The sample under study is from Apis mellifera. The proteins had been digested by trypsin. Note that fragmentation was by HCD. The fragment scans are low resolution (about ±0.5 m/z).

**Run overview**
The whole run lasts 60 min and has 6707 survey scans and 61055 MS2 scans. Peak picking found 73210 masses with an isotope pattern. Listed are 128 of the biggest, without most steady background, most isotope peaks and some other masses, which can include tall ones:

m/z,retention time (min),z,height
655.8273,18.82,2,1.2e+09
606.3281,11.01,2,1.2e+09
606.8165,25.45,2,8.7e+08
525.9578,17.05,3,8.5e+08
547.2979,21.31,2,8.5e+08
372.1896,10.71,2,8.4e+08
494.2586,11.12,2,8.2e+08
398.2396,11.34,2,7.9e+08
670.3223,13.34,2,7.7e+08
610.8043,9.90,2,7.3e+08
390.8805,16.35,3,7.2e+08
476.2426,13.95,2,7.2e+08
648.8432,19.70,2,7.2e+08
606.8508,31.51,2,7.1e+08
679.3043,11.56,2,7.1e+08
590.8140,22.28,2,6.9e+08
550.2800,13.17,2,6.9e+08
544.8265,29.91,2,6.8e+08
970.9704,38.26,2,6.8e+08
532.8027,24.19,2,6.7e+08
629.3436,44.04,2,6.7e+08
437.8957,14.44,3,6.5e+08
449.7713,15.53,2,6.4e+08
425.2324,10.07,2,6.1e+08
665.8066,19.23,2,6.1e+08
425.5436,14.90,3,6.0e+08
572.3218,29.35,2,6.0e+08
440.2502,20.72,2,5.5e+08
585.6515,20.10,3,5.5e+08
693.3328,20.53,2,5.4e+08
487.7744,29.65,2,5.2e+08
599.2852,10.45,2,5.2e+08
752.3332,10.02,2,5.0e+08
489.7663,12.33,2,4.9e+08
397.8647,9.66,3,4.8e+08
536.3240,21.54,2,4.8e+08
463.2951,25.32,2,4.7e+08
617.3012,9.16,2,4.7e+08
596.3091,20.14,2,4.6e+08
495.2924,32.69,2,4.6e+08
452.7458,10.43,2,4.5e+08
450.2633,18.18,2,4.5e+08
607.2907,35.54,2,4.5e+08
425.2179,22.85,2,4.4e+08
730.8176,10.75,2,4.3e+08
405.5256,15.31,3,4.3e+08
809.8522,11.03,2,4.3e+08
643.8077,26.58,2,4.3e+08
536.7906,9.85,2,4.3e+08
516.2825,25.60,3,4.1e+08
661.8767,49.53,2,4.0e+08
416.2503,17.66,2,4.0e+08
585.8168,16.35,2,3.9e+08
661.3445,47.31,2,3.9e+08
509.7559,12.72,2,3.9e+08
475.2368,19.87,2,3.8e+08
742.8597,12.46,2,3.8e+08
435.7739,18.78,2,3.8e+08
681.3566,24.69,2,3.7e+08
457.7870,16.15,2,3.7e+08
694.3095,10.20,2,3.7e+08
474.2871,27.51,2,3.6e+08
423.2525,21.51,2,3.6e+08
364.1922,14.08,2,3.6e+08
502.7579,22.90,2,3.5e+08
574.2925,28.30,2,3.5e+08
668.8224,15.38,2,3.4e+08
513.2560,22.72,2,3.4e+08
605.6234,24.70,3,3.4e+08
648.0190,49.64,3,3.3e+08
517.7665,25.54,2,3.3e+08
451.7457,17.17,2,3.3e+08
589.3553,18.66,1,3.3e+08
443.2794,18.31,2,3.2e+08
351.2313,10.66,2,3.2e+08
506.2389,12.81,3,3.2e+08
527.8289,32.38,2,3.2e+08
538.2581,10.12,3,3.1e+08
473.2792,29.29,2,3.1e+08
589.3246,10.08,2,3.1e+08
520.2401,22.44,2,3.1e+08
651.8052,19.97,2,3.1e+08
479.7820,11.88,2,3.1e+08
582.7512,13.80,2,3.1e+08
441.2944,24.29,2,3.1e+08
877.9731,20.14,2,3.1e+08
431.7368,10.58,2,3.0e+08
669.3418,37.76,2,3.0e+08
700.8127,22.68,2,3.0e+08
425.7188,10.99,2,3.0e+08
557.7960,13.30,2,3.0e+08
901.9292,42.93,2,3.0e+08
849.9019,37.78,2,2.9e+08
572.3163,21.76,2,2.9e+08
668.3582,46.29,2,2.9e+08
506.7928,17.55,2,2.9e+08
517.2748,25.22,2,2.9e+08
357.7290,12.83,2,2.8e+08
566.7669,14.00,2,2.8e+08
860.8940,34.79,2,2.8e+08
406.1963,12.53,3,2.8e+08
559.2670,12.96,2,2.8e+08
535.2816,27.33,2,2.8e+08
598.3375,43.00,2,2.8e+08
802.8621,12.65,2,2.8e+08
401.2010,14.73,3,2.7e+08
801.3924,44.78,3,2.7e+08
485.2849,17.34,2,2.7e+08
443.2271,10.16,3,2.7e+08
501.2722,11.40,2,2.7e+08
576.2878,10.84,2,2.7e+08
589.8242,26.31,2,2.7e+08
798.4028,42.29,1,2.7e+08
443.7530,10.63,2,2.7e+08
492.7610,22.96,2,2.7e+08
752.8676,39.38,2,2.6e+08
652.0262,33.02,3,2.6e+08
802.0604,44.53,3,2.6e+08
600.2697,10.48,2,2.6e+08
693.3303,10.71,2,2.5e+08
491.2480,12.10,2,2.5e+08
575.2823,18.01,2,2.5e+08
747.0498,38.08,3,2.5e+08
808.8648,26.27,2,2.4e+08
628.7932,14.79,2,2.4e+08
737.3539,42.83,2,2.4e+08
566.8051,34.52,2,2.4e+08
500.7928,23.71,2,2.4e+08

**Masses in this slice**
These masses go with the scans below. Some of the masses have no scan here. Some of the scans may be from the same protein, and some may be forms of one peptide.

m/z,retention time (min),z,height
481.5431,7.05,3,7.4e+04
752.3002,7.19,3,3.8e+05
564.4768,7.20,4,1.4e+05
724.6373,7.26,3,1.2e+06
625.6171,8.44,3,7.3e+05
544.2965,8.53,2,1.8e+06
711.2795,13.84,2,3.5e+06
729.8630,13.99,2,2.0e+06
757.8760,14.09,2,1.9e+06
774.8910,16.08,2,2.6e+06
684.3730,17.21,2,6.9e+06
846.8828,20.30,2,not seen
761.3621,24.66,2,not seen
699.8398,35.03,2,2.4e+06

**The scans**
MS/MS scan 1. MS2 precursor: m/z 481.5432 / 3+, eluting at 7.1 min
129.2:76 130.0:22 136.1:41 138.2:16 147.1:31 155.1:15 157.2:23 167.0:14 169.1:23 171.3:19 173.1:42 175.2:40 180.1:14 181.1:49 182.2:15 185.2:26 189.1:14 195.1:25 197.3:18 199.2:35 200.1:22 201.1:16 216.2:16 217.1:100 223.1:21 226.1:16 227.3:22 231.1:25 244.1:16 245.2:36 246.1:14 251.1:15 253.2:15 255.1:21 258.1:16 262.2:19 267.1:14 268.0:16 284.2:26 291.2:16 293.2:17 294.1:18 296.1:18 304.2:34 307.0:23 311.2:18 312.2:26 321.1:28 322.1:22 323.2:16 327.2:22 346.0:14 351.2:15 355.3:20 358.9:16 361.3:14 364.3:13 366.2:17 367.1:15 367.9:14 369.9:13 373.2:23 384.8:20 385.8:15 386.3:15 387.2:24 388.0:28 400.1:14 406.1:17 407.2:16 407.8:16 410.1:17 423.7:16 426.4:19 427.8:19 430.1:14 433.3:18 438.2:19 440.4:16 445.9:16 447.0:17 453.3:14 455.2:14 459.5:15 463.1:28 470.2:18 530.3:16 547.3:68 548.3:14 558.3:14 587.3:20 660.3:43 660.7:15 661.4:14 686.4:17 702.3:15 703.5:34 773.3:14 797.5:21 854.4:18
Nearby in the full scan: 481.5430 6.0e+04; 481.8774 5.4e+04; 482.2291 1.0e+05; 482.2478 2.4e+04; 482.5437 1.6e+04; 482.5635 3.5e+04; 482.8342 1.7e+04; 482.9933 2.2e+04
Assignments: 175.2 y1, 304.2 y2, 433.3 y3, 547.3 y4, 660.3 y5, 797.5 y6, 854.4 y7, 427.8 y7(2+), 245.2 b2, 470.2 b4-H2O, 217.1 a2, 548.3 y4 M+1
Top hit: DEENTGHINEER
Certainty: near certain, 99%

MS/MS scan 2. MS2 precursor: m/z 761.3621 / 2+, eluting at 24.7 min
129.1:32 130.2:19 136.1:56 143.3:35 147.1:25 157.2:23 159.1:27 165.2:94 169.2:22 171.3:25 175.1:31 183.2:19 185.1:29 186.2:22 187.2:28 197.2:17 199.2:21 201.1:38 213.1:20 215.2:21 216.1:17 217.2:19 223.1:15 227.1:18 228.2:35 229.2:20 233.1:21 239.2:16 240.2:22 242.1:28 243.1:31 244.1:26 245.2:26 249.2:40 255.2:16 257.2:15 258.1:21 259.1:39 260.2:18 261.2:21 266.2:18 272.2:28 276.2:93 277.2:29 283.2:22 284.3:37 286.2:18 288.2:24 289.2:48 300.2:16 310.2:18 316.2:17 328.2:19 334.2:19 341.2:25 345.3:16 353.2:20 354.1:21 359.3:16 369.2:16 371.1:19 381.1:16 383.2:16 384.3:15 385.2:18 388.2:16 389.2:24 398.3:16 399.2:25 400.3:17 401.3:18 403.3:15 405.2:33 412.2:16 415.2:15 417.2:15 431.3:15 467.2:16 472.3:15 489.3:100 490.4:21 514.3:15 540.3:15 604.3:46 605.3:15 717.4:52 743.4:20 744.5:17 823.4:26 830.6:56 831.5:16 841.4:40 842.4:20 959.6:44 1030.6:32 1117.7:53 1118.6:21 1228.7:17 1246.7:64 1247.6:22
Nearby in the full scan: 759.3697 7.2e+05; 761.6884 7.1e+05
Assignments: 175.1 y1, 289.2 y2, 489.3 y4, 604.3 y5, 717.4 y6, 359.3 y6(2+), 830.6 y7, 959.6 y8, 1030.6 y9, 1117.7 y10, 1246.7 y11, 276.2 b2, 405.2 b3, 157.2 y1-H2O, 272.2 y2-NH3, 401.3 y3-NH3, 472.3 y4-NH3, 1228.7 y11-H2O, 258.1 b2-H2O, 388.2 b3-NH3, 490.4 y4 M+1, 605.3 y5 M+1, 831.5 y7 M+1, 1118.6 y10 M+1, 1247.6 y11 M+1
Top hit: FQESAELLDAENR
Certainty: near certain, 99%

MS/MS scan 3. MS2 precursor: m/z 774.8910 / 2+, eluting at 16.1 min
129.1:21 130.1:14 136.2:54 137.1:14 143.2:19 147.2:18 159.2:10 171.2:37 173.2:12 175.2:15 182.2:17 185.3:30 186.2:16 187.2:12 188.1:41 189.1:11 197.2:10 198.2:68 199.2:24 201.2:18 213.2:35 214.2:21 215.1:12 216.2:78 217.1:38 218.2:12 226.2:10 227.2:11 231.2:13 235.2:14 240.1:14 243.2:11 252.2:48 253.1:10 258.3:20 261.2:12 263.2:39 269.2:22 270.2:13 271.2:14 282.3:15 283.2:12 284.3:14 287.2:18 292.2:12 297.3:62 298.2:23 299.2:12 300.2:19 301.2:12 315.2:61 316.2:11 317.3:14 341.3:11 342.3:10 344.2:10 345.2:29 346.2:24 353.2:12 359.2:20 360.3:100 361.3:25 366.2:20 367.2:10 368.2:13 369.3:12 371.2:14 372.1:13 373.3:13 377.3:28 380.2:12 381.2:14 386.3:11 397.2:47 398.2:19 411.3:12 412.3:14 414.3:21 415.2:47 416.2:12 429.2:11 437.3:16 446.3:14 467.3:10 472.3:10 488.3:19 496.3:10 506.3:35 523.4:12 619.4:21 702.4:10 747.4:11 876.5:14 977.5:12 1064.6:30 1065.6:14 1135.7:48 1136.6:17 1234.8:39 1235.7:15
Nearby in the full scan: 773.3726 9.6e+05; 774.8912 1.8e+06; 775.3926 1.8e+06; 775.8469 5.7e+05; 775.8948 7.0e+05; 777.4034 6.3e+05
Assignments: 147.2 y1, 377.3 y3, 506.3 y4, 619.4 y5, 747.4 y6, 876.5 y7, 977.5 y8, 1064.6 y9, 1135.7 y10, 1234.8 y11, 216.2 b2, 315.2 b3, 414.3 b4, 129.1 y1-H2O, 359.2 y3-H2O, 488.3 y4-H2O, 198.2 b2-H2O, 297.3 b3-H2O, 397.2 b4-NH3, 467.3 b5-H2O, 188.1 a2, 287.2 a3, 386.3 a4, 1065.6 y9 M+1, 1136.6 y10 M+1, 1235.7 y11 M+1
Top hit: NTVVASTEQIETEK
Certainty: near certain, 99%

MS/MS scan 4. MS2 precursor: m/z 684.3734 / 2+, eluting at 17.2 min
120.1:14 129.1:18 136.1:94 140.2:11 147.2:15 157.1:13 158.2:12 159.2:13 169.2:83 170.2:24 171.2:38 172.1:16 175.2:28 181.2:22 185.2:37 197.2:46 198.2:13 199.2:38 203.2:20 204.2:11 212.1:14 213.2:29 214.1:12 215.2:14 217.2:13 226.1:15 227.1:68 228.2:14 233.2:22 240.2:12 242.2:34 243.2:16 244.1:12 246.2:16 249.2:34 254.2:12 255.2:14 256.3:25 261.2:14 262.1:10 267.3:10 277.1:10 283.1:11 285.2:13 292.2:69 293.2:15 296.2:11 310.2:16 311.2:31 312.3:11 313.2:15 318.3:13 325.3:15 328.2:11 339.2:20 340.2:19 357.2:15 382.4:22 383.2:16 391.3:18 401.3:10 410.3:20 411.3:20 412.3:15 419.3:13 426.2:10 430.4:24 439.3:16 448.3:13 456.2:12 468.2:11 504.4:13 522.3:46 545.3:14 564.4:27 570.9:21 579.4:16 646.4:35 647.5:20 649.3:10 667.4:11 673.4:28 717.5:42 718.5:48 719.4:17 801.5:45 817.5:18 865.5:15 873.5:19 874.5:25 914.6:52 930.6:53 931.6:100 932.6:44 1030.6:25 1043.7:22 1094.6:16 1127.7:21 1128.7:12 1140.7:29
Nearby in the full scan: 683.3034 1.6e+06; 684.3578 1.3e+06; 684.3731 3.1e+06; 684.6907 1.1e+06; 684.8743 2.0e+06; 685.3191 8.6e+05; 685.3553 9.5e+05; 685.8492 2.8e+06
Assignments: 175.2 y1, 646.4 y8, 717.5 y9, 873.5 y11, 930.6 y12, 171.2 b2, 242.2 b3, 339.2 b4, 215.2 y2-NH3
Top hit: IGAPVGGVAGAAGGTGR
Certainty: very likely, 90%

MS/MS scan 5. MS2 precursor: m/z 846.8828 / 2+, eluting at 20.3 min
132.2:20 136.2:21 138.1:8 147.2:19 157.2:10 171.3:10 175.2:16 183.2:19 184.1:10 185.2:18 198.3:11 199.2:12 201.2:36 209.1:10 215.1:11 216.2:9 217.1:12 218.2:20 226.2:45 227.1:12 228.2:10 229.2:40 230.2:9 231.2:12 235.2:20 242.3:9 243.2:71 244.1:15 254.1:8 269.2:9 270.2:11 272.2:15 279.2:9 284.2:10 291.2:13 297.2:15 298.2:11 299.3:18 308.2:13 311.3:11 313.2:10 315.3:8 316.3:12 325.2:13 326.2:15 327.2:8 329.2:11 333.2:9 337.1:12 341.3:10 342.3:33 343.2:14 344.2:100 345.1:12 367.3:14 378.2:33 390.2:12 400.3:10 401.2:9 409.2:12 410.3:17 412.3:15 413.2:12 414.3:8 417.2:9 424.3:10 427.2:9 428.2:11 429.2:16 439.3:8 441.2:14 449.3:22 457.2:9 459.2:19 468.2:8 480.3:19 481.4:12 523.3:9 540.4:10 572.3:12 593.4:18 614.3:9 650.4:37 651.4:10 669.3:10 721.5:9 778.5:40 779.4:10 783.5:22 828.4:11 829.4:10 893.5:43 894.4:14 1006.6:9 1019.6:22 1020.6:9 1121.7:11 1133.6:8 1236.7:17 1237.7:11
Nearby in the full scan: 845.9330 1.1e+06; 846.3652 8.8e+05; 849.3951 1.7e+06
Assignments: 147.2 y1, 291.2 y3, 378.2 y4, 449.3 y5, 593.4 y7, 650.4 y8, 721.5 y9, 778.5 y10, 893.5 y11, 1006.6 y12, 1121.7 y13, 1236.7 y14, 229.2 b2, 344.2 b3, 457.2 b4, 572.3 b5, 326.2 b3-H2O, 439.3 b4-H2O, 669.3 b6-H2O, 201.2 a2, 316.3 a3, 651.4 y8 M+1, 779.4 y10 M+1, 894.4 y11 M+1, 1237.7 y14 M+1
Top hit: LDDLDDIDGAGGSASGSK
Certainty: near certain, 99%

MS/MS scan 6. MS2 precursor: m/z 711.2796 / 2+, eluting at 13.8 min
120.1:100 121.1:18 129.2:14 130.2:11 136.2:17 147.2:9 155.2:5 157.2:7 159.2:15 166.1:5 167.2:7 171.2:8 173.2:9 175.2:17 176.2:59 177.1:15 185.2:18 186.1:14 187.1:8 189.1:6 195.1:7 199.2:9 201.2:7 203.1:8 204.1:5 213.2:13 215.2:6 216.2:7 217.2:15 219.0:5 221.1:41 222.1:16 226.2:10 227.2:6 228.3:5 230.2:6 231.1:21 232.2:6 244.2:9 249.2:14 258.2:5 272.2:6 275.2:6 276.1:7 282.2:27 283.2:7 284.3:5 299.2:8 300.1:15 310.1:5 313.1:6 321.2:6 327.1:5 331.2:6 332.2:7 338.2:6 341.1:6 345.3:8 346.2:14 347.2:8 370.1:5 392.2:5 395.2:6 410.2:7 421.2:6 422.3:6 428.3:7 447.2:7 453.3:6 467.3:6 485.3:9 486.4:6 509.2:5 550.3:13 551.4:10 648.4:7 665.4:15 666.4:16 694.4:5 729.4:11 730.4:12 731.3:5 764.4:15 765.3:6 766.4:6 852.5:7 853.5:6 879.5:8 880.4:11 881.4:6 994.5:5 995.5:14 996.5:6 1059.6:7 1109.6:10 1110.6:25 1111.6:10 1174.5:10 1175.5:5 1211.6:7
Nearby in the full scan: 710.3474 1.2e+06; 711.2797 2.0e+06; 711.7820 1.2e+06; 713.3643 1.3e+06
Assignments: 175.2 y1, 338.2 y2, 485.3 y3, 729.4 y5, 249.2 b2, 157.2 y1-H2O, 321.2 y2-NH3, 231.1 b2-H2O, 346.2 b3-H2O, 221.1 a2, 136.2 immonium Y
Top hit: FTDDDVDEM(+15.99)YR
Certainty: near certain, 99%

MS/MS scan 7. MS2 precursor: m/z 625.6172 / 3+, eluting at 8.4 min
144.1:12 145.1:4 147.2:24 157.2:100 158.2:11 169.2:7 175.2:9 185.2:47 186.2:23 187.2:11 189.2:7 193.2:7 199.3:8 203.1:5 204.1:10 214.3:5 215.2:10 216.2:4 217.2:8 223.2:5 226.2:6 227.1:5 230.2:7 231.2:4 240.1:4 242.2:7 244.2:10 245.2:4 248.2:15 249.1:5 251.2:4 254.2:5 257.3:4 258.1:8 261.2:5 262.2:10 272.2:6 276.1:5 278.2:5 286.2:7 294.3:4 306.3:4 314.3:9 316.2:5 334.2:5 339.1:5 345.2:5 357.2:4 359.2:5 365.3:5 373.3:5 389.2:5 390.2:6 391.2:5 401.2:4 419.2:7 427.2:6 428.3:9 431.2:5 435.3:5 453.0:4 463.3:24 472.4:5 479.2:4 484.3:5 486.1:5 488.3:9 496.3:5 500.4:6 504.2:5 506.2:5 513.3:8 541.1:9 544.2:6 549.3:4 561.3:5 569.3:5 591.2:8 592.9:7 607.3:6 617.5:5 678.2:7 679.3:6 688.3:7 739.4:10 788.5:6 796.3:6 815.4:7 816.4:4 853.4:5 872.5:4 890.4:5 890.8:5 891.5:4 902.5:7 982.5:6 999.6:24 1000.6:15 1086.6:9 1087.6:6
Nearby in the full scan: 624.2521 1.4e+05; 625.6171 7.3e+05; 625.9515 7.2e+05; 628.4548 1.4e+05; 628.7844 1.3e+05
Assignments: 147.2 y1, 262.2 y2, 390.2 y3, 591.2 y5, 815.4 y7, 999.6 y9, 1086.6 y10, 185.2 b2, 244.2 y2-H2O, 157.2 a2, 816.4 y7 M+1, 1000.6 y9 M+1, 1087.6 y10 M+1
Top hit: AIVDTDSSSPSHSSNQDK
Certainty: near certain, 99%

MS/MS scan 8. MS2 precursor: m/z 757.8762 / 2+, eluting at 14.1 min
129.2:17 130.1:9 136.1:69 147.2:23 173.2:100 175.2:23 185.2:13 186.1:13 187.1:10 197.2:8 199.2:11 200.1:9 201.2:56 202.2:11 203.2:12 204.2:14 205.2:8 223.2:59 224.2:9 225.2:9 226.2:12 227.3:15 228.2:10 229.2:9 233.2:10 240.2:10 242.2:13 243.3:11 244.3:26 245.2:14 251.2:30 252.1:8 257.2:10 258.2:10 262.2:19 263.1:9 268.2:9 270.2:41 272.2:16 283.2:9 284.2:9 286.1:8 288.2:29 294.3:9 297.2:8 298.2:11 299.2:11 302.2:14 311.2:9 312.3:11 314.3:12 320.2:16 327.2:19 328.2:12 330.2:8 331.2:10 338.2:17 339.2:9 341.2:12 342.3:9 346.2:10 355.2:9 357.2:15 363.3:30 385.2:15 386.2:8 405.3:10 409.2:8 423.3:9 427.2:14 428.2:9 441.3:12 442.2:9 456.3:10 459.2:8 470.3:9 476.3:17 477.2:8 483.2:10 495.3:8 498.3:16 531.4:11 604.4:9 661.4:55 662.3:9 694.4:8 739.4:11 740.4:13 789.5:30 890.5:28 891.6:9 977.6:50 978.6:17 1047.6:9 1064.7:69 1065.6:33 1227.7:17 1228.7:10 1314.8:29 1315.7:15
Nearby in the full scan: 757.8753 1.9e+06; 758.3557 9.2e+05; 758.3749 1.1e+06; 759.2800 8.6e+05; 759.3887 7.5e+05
Assignments: 175.2 y1, 262.2 y2, 363.3 y3, 476.3 y4, 604.4 y5, 661.4 y6, 789.5 y7, 890.5 y8, 977.6 y9, 1064.7 y10, 1227.7 y11, 1314.8 y12, 201.2 b2, 288.2 b3, 346.2 y3-NH3, 1047.6 y10-NH3, 270.2 b3-H2O, 173.2 a2, 423.3 a4, 136.1 immonium Y, 662.3 y6 M+1, 891.6 y8 M+1, 978.6 y9 M+1, 1065.6 y10 M+1, 1228.7 y11 M+1, 1315.7 y12 M+1
Top hit: SLSYSSTQGQITSR
Certainty: near certain, 99%

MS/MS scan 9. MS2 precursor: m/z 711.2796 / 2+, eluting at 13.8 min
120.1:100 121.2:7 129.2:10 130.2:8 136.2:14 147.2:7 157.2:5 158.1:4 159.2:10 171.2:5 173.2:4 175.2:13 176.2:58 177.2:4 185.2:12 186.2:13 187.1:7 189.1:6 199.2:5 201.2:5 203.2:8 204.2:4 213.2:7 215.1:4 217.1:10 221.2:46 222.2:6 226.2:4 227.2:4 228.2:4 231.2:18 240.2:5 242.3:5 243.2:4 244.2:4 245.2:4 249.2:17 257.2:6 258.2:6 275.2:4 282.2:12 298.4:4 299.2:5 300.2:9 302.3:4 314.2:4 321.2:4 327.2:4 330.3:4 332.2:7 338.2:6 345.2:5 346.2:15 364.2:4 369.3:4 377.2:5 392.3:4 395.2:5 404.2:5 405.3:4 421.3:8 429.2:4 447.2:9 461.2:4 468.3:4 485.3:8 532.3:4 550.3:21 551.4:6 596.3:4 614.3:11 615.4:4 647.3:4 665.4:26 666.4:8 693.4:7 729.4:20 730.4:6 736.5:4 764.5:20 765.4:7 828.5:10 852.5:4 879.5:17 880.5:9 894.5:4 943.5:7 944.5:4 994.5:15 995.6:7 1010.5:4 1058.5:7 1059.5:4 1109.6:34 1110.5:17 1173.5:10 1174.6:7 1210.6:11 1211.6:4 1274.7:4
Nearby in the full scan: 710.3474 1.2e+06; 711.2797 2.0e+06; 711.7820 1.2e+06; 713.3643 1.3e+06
The same precursor as scan 6 and at about the same time. The peaks in common include scan 6's b2, y1, y2, y3 and y5.
Assignments: 175.2 y1, 338.2 y2, 485.3 y3, 614.3 y4, 729.4 y5, 828.5 y6, 943.5 y7, 1058.5 y8, 1173.5 y9, 1274.7 y10, 249.2 b2, 364.2 b3, 693.4 b6, 157.2 y1-H2O, 321.2 y2-NH3, 468.3 y3-NH3, 596.3 y4-H2O, 231.2 b2-H2O, 346.2 b3-H2O, 461.2 b4-H2O, 221.2 a2, 665.4 a6, 136.2 immonium Y, 615.4 y4 M+1, 730.4 y5 M+1, 944.5 y7 M+1, 1059.5 y8 M+1, 1174.6 y9 M+1
Top hit: FTDDDVDEM(+15.99)YR
Certainty: near certain, 99%

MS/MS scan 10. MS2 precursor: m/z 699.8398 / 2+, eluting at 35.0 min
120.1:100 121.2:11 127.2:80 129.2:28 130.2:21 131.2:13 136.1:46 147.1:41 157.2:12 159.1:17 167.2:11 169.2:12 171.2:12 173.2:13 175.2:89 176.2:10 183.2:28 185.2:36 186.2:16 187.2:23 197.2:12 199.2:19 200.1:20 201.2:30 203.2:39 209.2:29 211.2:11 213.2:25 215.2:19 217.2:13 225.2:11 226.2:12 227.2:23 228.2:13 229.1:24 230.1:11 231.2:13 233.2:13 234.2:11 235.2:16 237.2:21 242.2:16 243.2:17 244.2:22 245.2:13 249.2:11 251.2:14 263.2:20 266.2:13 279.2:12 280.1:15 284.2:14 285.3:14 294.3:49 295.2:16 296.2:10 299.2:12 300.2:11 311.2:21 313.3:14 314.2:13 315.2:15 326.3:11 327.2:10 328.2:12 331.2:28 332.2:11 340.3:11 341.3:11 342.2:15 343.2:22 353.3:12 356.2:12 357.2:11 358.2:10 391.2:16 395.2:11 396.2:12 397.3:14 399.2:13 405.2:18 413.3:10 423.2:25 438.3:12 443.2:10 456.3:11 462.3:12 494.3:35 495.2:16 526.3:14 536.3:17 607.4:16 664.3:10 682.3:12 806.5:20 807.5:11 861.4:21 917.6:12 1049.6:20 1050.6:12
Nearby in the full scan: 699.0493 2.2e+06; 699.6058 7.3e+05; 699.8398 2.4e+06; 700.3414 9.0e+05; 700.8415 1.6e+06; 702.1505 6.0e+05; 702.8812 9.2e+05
Assignments: 147.1 y1, 294.3 y2, 423.2 y3, 494.3 y4, 607.4 y5, 806.5 y7, 1049.6 y9, 203.2 b2, 664.3 b6, 405.2 y3-H2O, 185.2 b2-H2O, 175.2 a2, 120.1 immonium F, 495.2 y4 M+1, 807.5 y7 M+1, 1050.6 y9 M+1
Top hit: AMFDQAQIAEFK
Certainty: near certain, 99%

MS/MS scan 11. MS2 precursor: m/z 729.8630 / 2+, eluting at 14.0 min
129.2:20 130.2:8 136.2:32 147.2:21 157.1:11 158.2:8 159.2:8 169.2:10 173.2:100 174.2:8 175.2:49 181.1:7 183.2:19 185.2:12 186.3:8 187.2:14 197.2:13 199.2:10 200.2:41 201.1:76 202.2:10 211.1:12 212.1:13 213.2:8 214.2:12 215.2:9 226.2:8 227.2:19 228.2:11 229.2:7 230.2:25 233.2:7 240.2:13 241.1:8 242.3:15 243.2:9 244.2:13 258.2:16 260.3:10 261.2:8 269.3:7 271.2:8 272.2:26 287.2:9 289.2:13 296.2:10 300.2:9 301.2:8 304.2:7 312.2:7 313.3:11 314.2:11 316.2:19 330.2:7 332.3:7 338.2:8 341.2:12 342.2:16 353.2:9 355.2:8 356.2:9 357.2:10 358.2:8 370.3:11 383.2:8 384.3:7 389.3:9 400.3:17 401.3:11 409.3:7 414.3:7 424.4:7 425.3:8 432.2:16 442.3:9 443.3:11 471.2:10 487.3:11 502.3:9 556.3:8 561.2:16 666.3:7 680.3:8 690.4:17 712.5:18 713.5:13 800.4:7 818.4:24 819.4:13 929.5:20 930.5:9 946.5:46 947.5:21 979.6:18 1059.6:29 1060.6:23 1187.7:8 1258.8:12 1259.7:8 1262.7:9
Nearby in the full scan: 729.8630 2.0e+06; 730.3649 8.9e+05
Assignments: 175.2 y1, 304.2 y2, 432.2 y3, 561.2 y4, 690.4 y5, 818.4 y6, 946.5 y7, 1059.6 y8, 1187.7 y9, 1258.8 y10, 201.1 b2, 272.2 b3, 400.3 b4, 157.1 y1-H2O, 287.2 y2-NH3, 414.3 y3-H2O, 800.4 y6-H2O, 929.5 y7-NH3, 183.2 b2-H2O, 383.2 b4-NH3, 173.2 a2, 244.2 a3, 819.4 y6 M+1, 930.5 y7-NH3 M+1, 947.5 y7 M+1, 1060.6 y8 M+1, 1259.7 y10 M+1
Top hit: SLAQIQQEEQER
Certainty: near certain, 99%

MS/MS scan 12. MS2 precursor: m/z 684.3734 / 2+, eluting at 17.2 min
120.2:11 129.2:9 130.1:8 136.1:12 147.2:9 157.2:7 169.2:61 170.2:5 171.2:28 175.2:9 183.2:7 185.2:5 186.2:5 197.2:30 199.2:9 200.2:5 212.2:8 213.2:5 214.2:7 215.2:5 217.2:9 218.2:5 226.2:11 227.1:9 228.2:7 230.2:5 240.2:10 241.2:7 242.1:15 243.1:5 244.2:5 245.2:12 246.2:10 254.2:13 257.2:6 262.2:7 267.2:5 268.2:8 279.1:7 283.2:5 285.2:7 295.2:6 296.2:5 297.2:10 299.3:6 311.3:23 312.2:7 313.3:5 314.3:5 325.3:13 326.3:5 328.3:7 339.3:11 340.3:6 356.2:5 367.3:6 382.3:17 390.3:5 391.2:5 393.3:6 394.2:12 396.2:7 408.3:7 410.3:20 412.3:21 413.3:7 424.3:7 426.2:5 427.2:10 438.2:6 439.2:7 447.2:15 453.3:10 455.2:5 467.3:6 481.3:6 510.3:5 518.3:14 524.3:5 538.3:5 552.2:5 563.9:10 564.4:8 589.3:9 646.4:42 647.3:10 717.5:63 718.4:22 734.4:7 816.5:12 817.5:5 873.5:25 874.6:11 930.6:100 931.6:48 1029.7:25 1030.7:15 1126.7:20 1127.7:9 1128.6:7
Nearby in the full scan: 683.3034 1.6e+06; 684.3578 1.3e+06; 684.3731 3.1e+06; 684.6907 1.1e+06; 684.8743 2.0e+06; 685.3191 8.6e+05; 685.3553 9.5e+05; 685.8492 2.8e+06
The same precursor as scan 4 and at about the same time. The peaks in common include that scan's b2, b3, b4, y1, y8, y9, y11 and y12.
Assignments: 175.2 y1, 390.3 y4, 447.2 y5, 518.3 y6, 589.3 y7, 646.4 y8, 717.5 y9, 816.5 y10, 873.5 y11, 930.6 y12, 1029.7 y13, 1126.7 y14, 563.9 y14(2+), 171.2 b2, 242.1 b3, 339.3 b4, 157.2 y1-H2O, 311.3 a4, 410.3 a5, 467.3 a6, 524.3 a7, 647.3 y8 M+1, 718.4 y9 M+1, 817.5 y10 M+1, 874.6 y11 M+1, 931.6 y12 M+1, 1030.7 y13 M+1, 1127.7 y14 M+1
Top hit: IGAPVGGVAGAAGGTGR
Certainty: near certain, 99%

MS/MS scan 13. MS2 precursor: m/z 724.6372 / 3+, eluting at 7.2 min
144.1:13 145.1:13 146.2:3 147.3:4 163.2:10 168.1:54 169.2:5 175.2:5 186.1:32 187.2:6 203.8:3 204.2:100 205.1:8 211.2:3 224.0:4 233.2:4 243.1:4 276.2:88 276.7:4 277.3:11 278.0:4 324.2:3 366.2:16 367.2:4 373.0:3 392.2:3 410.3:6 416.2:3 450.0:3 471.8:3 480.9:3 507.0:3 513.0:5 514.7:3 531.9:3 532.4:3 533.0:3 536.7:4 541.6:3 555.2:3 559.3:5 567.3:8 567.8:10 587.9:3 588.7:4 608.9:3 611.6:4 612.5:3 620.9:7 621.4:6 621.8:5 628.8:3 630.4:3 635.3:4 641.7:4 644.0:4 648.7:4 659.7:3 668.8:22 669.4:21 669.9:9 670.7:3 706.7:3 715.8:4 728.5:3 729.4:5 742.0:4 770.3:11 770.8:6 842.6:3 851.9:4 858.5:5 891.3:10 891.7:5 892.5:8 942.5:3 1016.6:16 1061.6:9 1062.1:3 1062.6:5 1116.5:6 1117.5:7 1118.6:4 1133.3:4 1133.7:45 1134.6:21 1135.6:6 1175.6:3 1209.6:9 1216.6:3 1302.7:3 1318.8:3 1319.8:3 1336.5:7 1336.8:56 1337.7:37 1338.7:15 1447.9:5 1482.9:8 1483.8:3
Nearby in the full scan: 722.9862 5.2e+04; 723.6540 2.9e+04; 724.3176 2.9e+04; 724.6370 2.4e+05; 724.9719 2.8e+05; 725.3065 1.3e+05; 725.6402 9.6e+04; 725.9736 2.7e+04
Assignments: 204.2 y2, 942.5 y20(2+), 145.1 b2, 1117.5 b12, 559.3 b12(2+), 186.1 y2-H2O, 1118.6 b12 M+1
Top hit: SGSGQSSGFGQHGSGSGQSSGFGQ
Certainty: toss-up, 50%
Could also be: something else - toss-up, 50%

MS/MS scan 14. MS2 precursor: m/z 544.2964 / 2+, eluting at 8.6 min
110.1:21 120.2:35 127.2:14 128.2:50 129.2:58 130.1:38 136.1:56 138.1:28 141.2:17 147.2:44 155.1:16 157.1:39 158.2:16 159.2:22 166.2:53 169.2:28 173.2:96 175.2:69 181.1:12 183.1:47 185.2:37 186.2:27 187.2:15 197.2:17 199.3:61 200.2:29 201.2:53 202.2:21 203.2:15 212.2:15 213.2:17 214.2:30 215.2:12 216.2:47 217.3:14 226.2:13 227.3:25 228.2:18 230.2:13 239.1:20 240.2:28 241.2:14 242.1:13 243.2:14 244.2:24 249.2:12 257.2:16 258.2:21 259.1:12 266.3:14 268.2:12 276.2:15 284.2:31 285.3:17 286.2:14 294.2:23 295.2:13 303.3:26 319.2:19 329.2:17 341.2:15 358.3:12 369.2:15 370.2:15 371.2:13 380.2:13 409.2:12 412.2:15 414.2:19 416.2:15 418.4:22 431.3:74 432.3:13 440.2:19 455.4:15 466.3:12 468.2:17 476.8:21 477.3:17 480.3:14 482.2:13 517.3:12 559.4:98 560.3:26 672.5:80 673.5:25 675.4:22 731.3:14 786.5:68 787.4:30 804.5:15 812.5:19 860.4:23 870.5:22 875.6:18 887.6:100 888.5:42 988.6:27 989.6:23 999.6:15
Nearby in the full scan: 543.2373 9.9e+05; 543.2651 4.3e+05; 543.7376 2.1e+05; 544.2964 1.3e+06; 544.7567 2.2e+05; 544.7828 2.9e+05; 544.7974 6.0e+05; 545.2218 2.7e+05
Assignments: no ion series assigned
Top hit: no confident match

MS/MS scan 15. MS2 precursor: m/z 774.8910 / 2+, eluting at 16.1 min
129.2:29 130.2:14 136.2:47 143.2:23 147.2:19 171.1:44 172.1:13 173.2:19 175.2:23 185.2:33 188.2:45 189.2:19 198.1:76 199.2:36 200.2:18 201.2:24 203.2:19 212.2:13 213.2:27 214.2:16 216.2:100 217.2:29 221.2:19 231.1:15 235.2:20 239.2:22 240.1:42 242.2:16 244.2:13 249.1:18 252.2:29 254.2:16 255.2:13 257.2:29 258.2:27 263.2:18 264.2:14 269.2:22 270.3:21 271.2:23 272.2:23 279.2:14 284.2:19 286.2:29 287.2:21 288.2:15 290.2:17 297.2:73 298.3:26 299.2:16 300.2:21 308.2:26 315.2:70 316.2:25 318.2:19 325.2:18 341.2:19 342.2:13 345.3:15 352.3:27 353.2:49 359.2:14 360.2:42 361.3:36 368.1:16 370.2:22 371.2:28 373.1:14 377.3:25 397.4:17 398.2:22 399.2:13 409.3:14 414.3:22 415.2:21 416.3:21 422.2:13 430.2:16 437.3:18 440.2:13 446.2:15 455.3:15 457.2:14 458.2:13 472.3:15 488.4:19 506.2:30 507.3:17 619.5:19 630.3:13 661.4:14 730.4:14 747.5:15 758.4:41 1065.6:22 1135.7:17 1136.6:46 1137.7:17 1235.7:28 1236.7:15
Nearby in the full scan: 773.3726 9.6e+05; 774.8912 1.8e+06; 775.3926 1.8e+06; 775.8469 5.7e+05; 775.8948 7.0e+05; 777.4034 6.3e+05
The same precursor as scan 3 and at about the same time. The peaks in common include that scan's b3, b4, y1, y3, y4, y5, y6 and y10.
Assignments: 147.2 y1, 377.3 y3, 506.2 y4, 619.5 y5, 747.5 y6, 1135.7 y10, 216.2 b2, 315.2 b3, 414.3 b4, 129.2 y1-H2O, 359.2 y3-H2O, 360.2 y3-NH3, 730.4 y6-NH3, 198.1 b2-H2O, 297.2 b3-H2O, 397.4 b4-NH3, 188.2 a2, 457.2 a5
Top hit: NTVVASTEQIETEK
Certainty: near certain, 99%

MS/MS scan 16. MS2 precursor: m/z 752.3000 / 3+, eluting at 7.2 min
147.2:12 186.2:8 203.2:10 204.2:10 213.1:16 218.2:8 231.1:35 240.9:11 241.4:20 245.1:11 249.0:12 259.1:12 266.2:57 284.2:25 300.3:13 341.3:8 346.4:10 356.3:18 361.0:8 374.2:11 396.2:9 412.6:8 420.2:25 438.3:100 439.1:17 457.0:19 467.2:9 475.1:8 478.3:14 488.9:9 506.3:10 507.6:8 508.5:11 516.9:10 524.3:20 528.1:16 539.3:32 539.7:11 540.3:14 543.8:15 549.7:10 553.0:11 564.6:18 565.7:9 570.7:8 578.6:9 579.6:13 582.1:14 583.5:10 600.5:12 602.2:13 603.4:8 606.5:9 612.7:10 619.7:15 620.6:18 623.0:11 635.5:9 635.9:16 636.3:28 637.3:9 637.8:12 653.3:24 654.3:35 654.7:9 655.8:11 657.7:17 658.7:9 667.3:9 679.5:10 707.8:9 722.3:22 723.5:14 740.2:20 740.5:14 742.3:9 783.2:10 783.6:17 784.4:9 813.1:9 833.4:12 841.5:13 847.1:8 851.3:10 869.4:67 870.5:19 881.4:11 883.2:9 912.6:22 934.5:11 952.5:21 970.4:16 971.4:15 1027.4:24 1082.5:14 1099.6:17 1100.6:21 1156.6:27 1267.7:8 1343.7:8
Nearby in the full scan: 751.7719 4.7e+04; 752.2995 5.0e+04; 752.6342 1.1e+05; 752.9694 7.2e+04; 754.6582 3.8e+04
Assignments: 147.2 y1, 284.2 y2, 341.3 y3, 438.3 y4, 539.3 y5, 654.3 y6, 783.6 y7, 912.6 y8, 1156.6 y10, 266.2 b2, 524.3 b4, 653.3 b5, 869.4 b7, 970.4 b8, 1099.6 b9, 1343.7 b11, 1267.7 y11-H2O, 636.3 b5-NH3, 722.3 b6-H2O, 952.5 b8-H2O, 506.3 b4-H2O or y13(3+), 784.4 y7 M+1, 870.5 b7 M+1
Top hit: HQEEESETEEDEEDTPGHK
Certainty: near certain, 99%

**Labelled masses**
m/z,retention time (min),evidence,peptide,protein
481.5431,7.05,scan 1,DEENTGHINEER,Myosin regulatory light chain sqh (A0A7M7TFL6)
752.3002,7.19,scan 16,HQEEESETEEDEEDTPGHK,"FLG2 of Homo sapiens, a contaminant"
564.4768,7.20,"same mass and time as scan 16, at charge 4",HQEEESETEEDEEDTPGHK,"FLG2 of Homo sapiens, a contaminant"
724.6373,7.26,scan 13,SGSGQSSGFGQHGSGSGQSSGFGQ (uncertain),"FLG2 of Homo sapiens, a contaminant, if the peptide is right"
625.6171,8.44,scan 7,AIVDTDSSSPSHSSNQDK,Bromodomain-containing protein 2 isoform X1 (A0A7M7IE79)
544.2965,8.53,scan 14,no label,-
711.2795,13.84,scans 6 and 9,FTDDDVDEM(+15.99)YR,Myosin regulatory light chain sqh (A0A7M7TFL6)
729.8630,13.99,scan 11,SLAQIQQEEQER,GIGYF family protein CG11148 isoform X1 (A0A7M7GSB5)
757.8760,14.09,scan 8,SLSYSSTQGQITSR,GIGYF family protein CG11148 isoform X1 (A0A7M7GSB5)
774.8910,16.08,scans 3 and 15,NTVVASTEQIETEK,GIGYF family protein CG11148 isoform X1 (A0A7M7GSB5)
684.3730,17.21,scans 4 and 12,IGAPVGGVAGAAGGTGR,Bromodomain-containing protein 2 isoform X1 (A0A7M7IE79)
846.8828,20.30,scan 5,LDDLDDIDGAGGSASGSK,Protein strawberry notch-like (A0A7M7MMX5)
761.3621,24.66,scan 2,FQESAELLDAENR,Protein strawberry notch-like (A0A7M7MMX5)
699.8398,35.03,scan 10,AMFDQAQIAEFK,Myosin regulatory light chain sqh (A0A7M7TFL6)

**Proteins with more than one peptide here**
- Scans 1, 6, 9 and 10: 3 peptides of Myosin regulatory light chain sqh (550973, A0A7M7TFL6). These scans cover residues 26-37, 113-124 and 136-146 of its 174 residues.
- Scans 2 and 5: 2 peptides of Protein strawberry notch-like (LOC100578826, A0A7M7MMX5). These scans cover residues 552-564 and 671-688 of its 1335 residues.
- Scans 3, 8, 11 and 15: 3 peptides of GIGYF family protein CG11148 isoform X1 (410003, A0A7M7GSB5). These scans cover residues 344-357, 419-432 and 1123-1134 of its 1391 residues.
- Scans 4, 7 and 12: 2 peptides of Bromodomain-containing protein 2 isoform X1 (LOC551826, A0A7M7IE79). These scans cover residues 209-225 and 1448-1465 of its 1506 residues.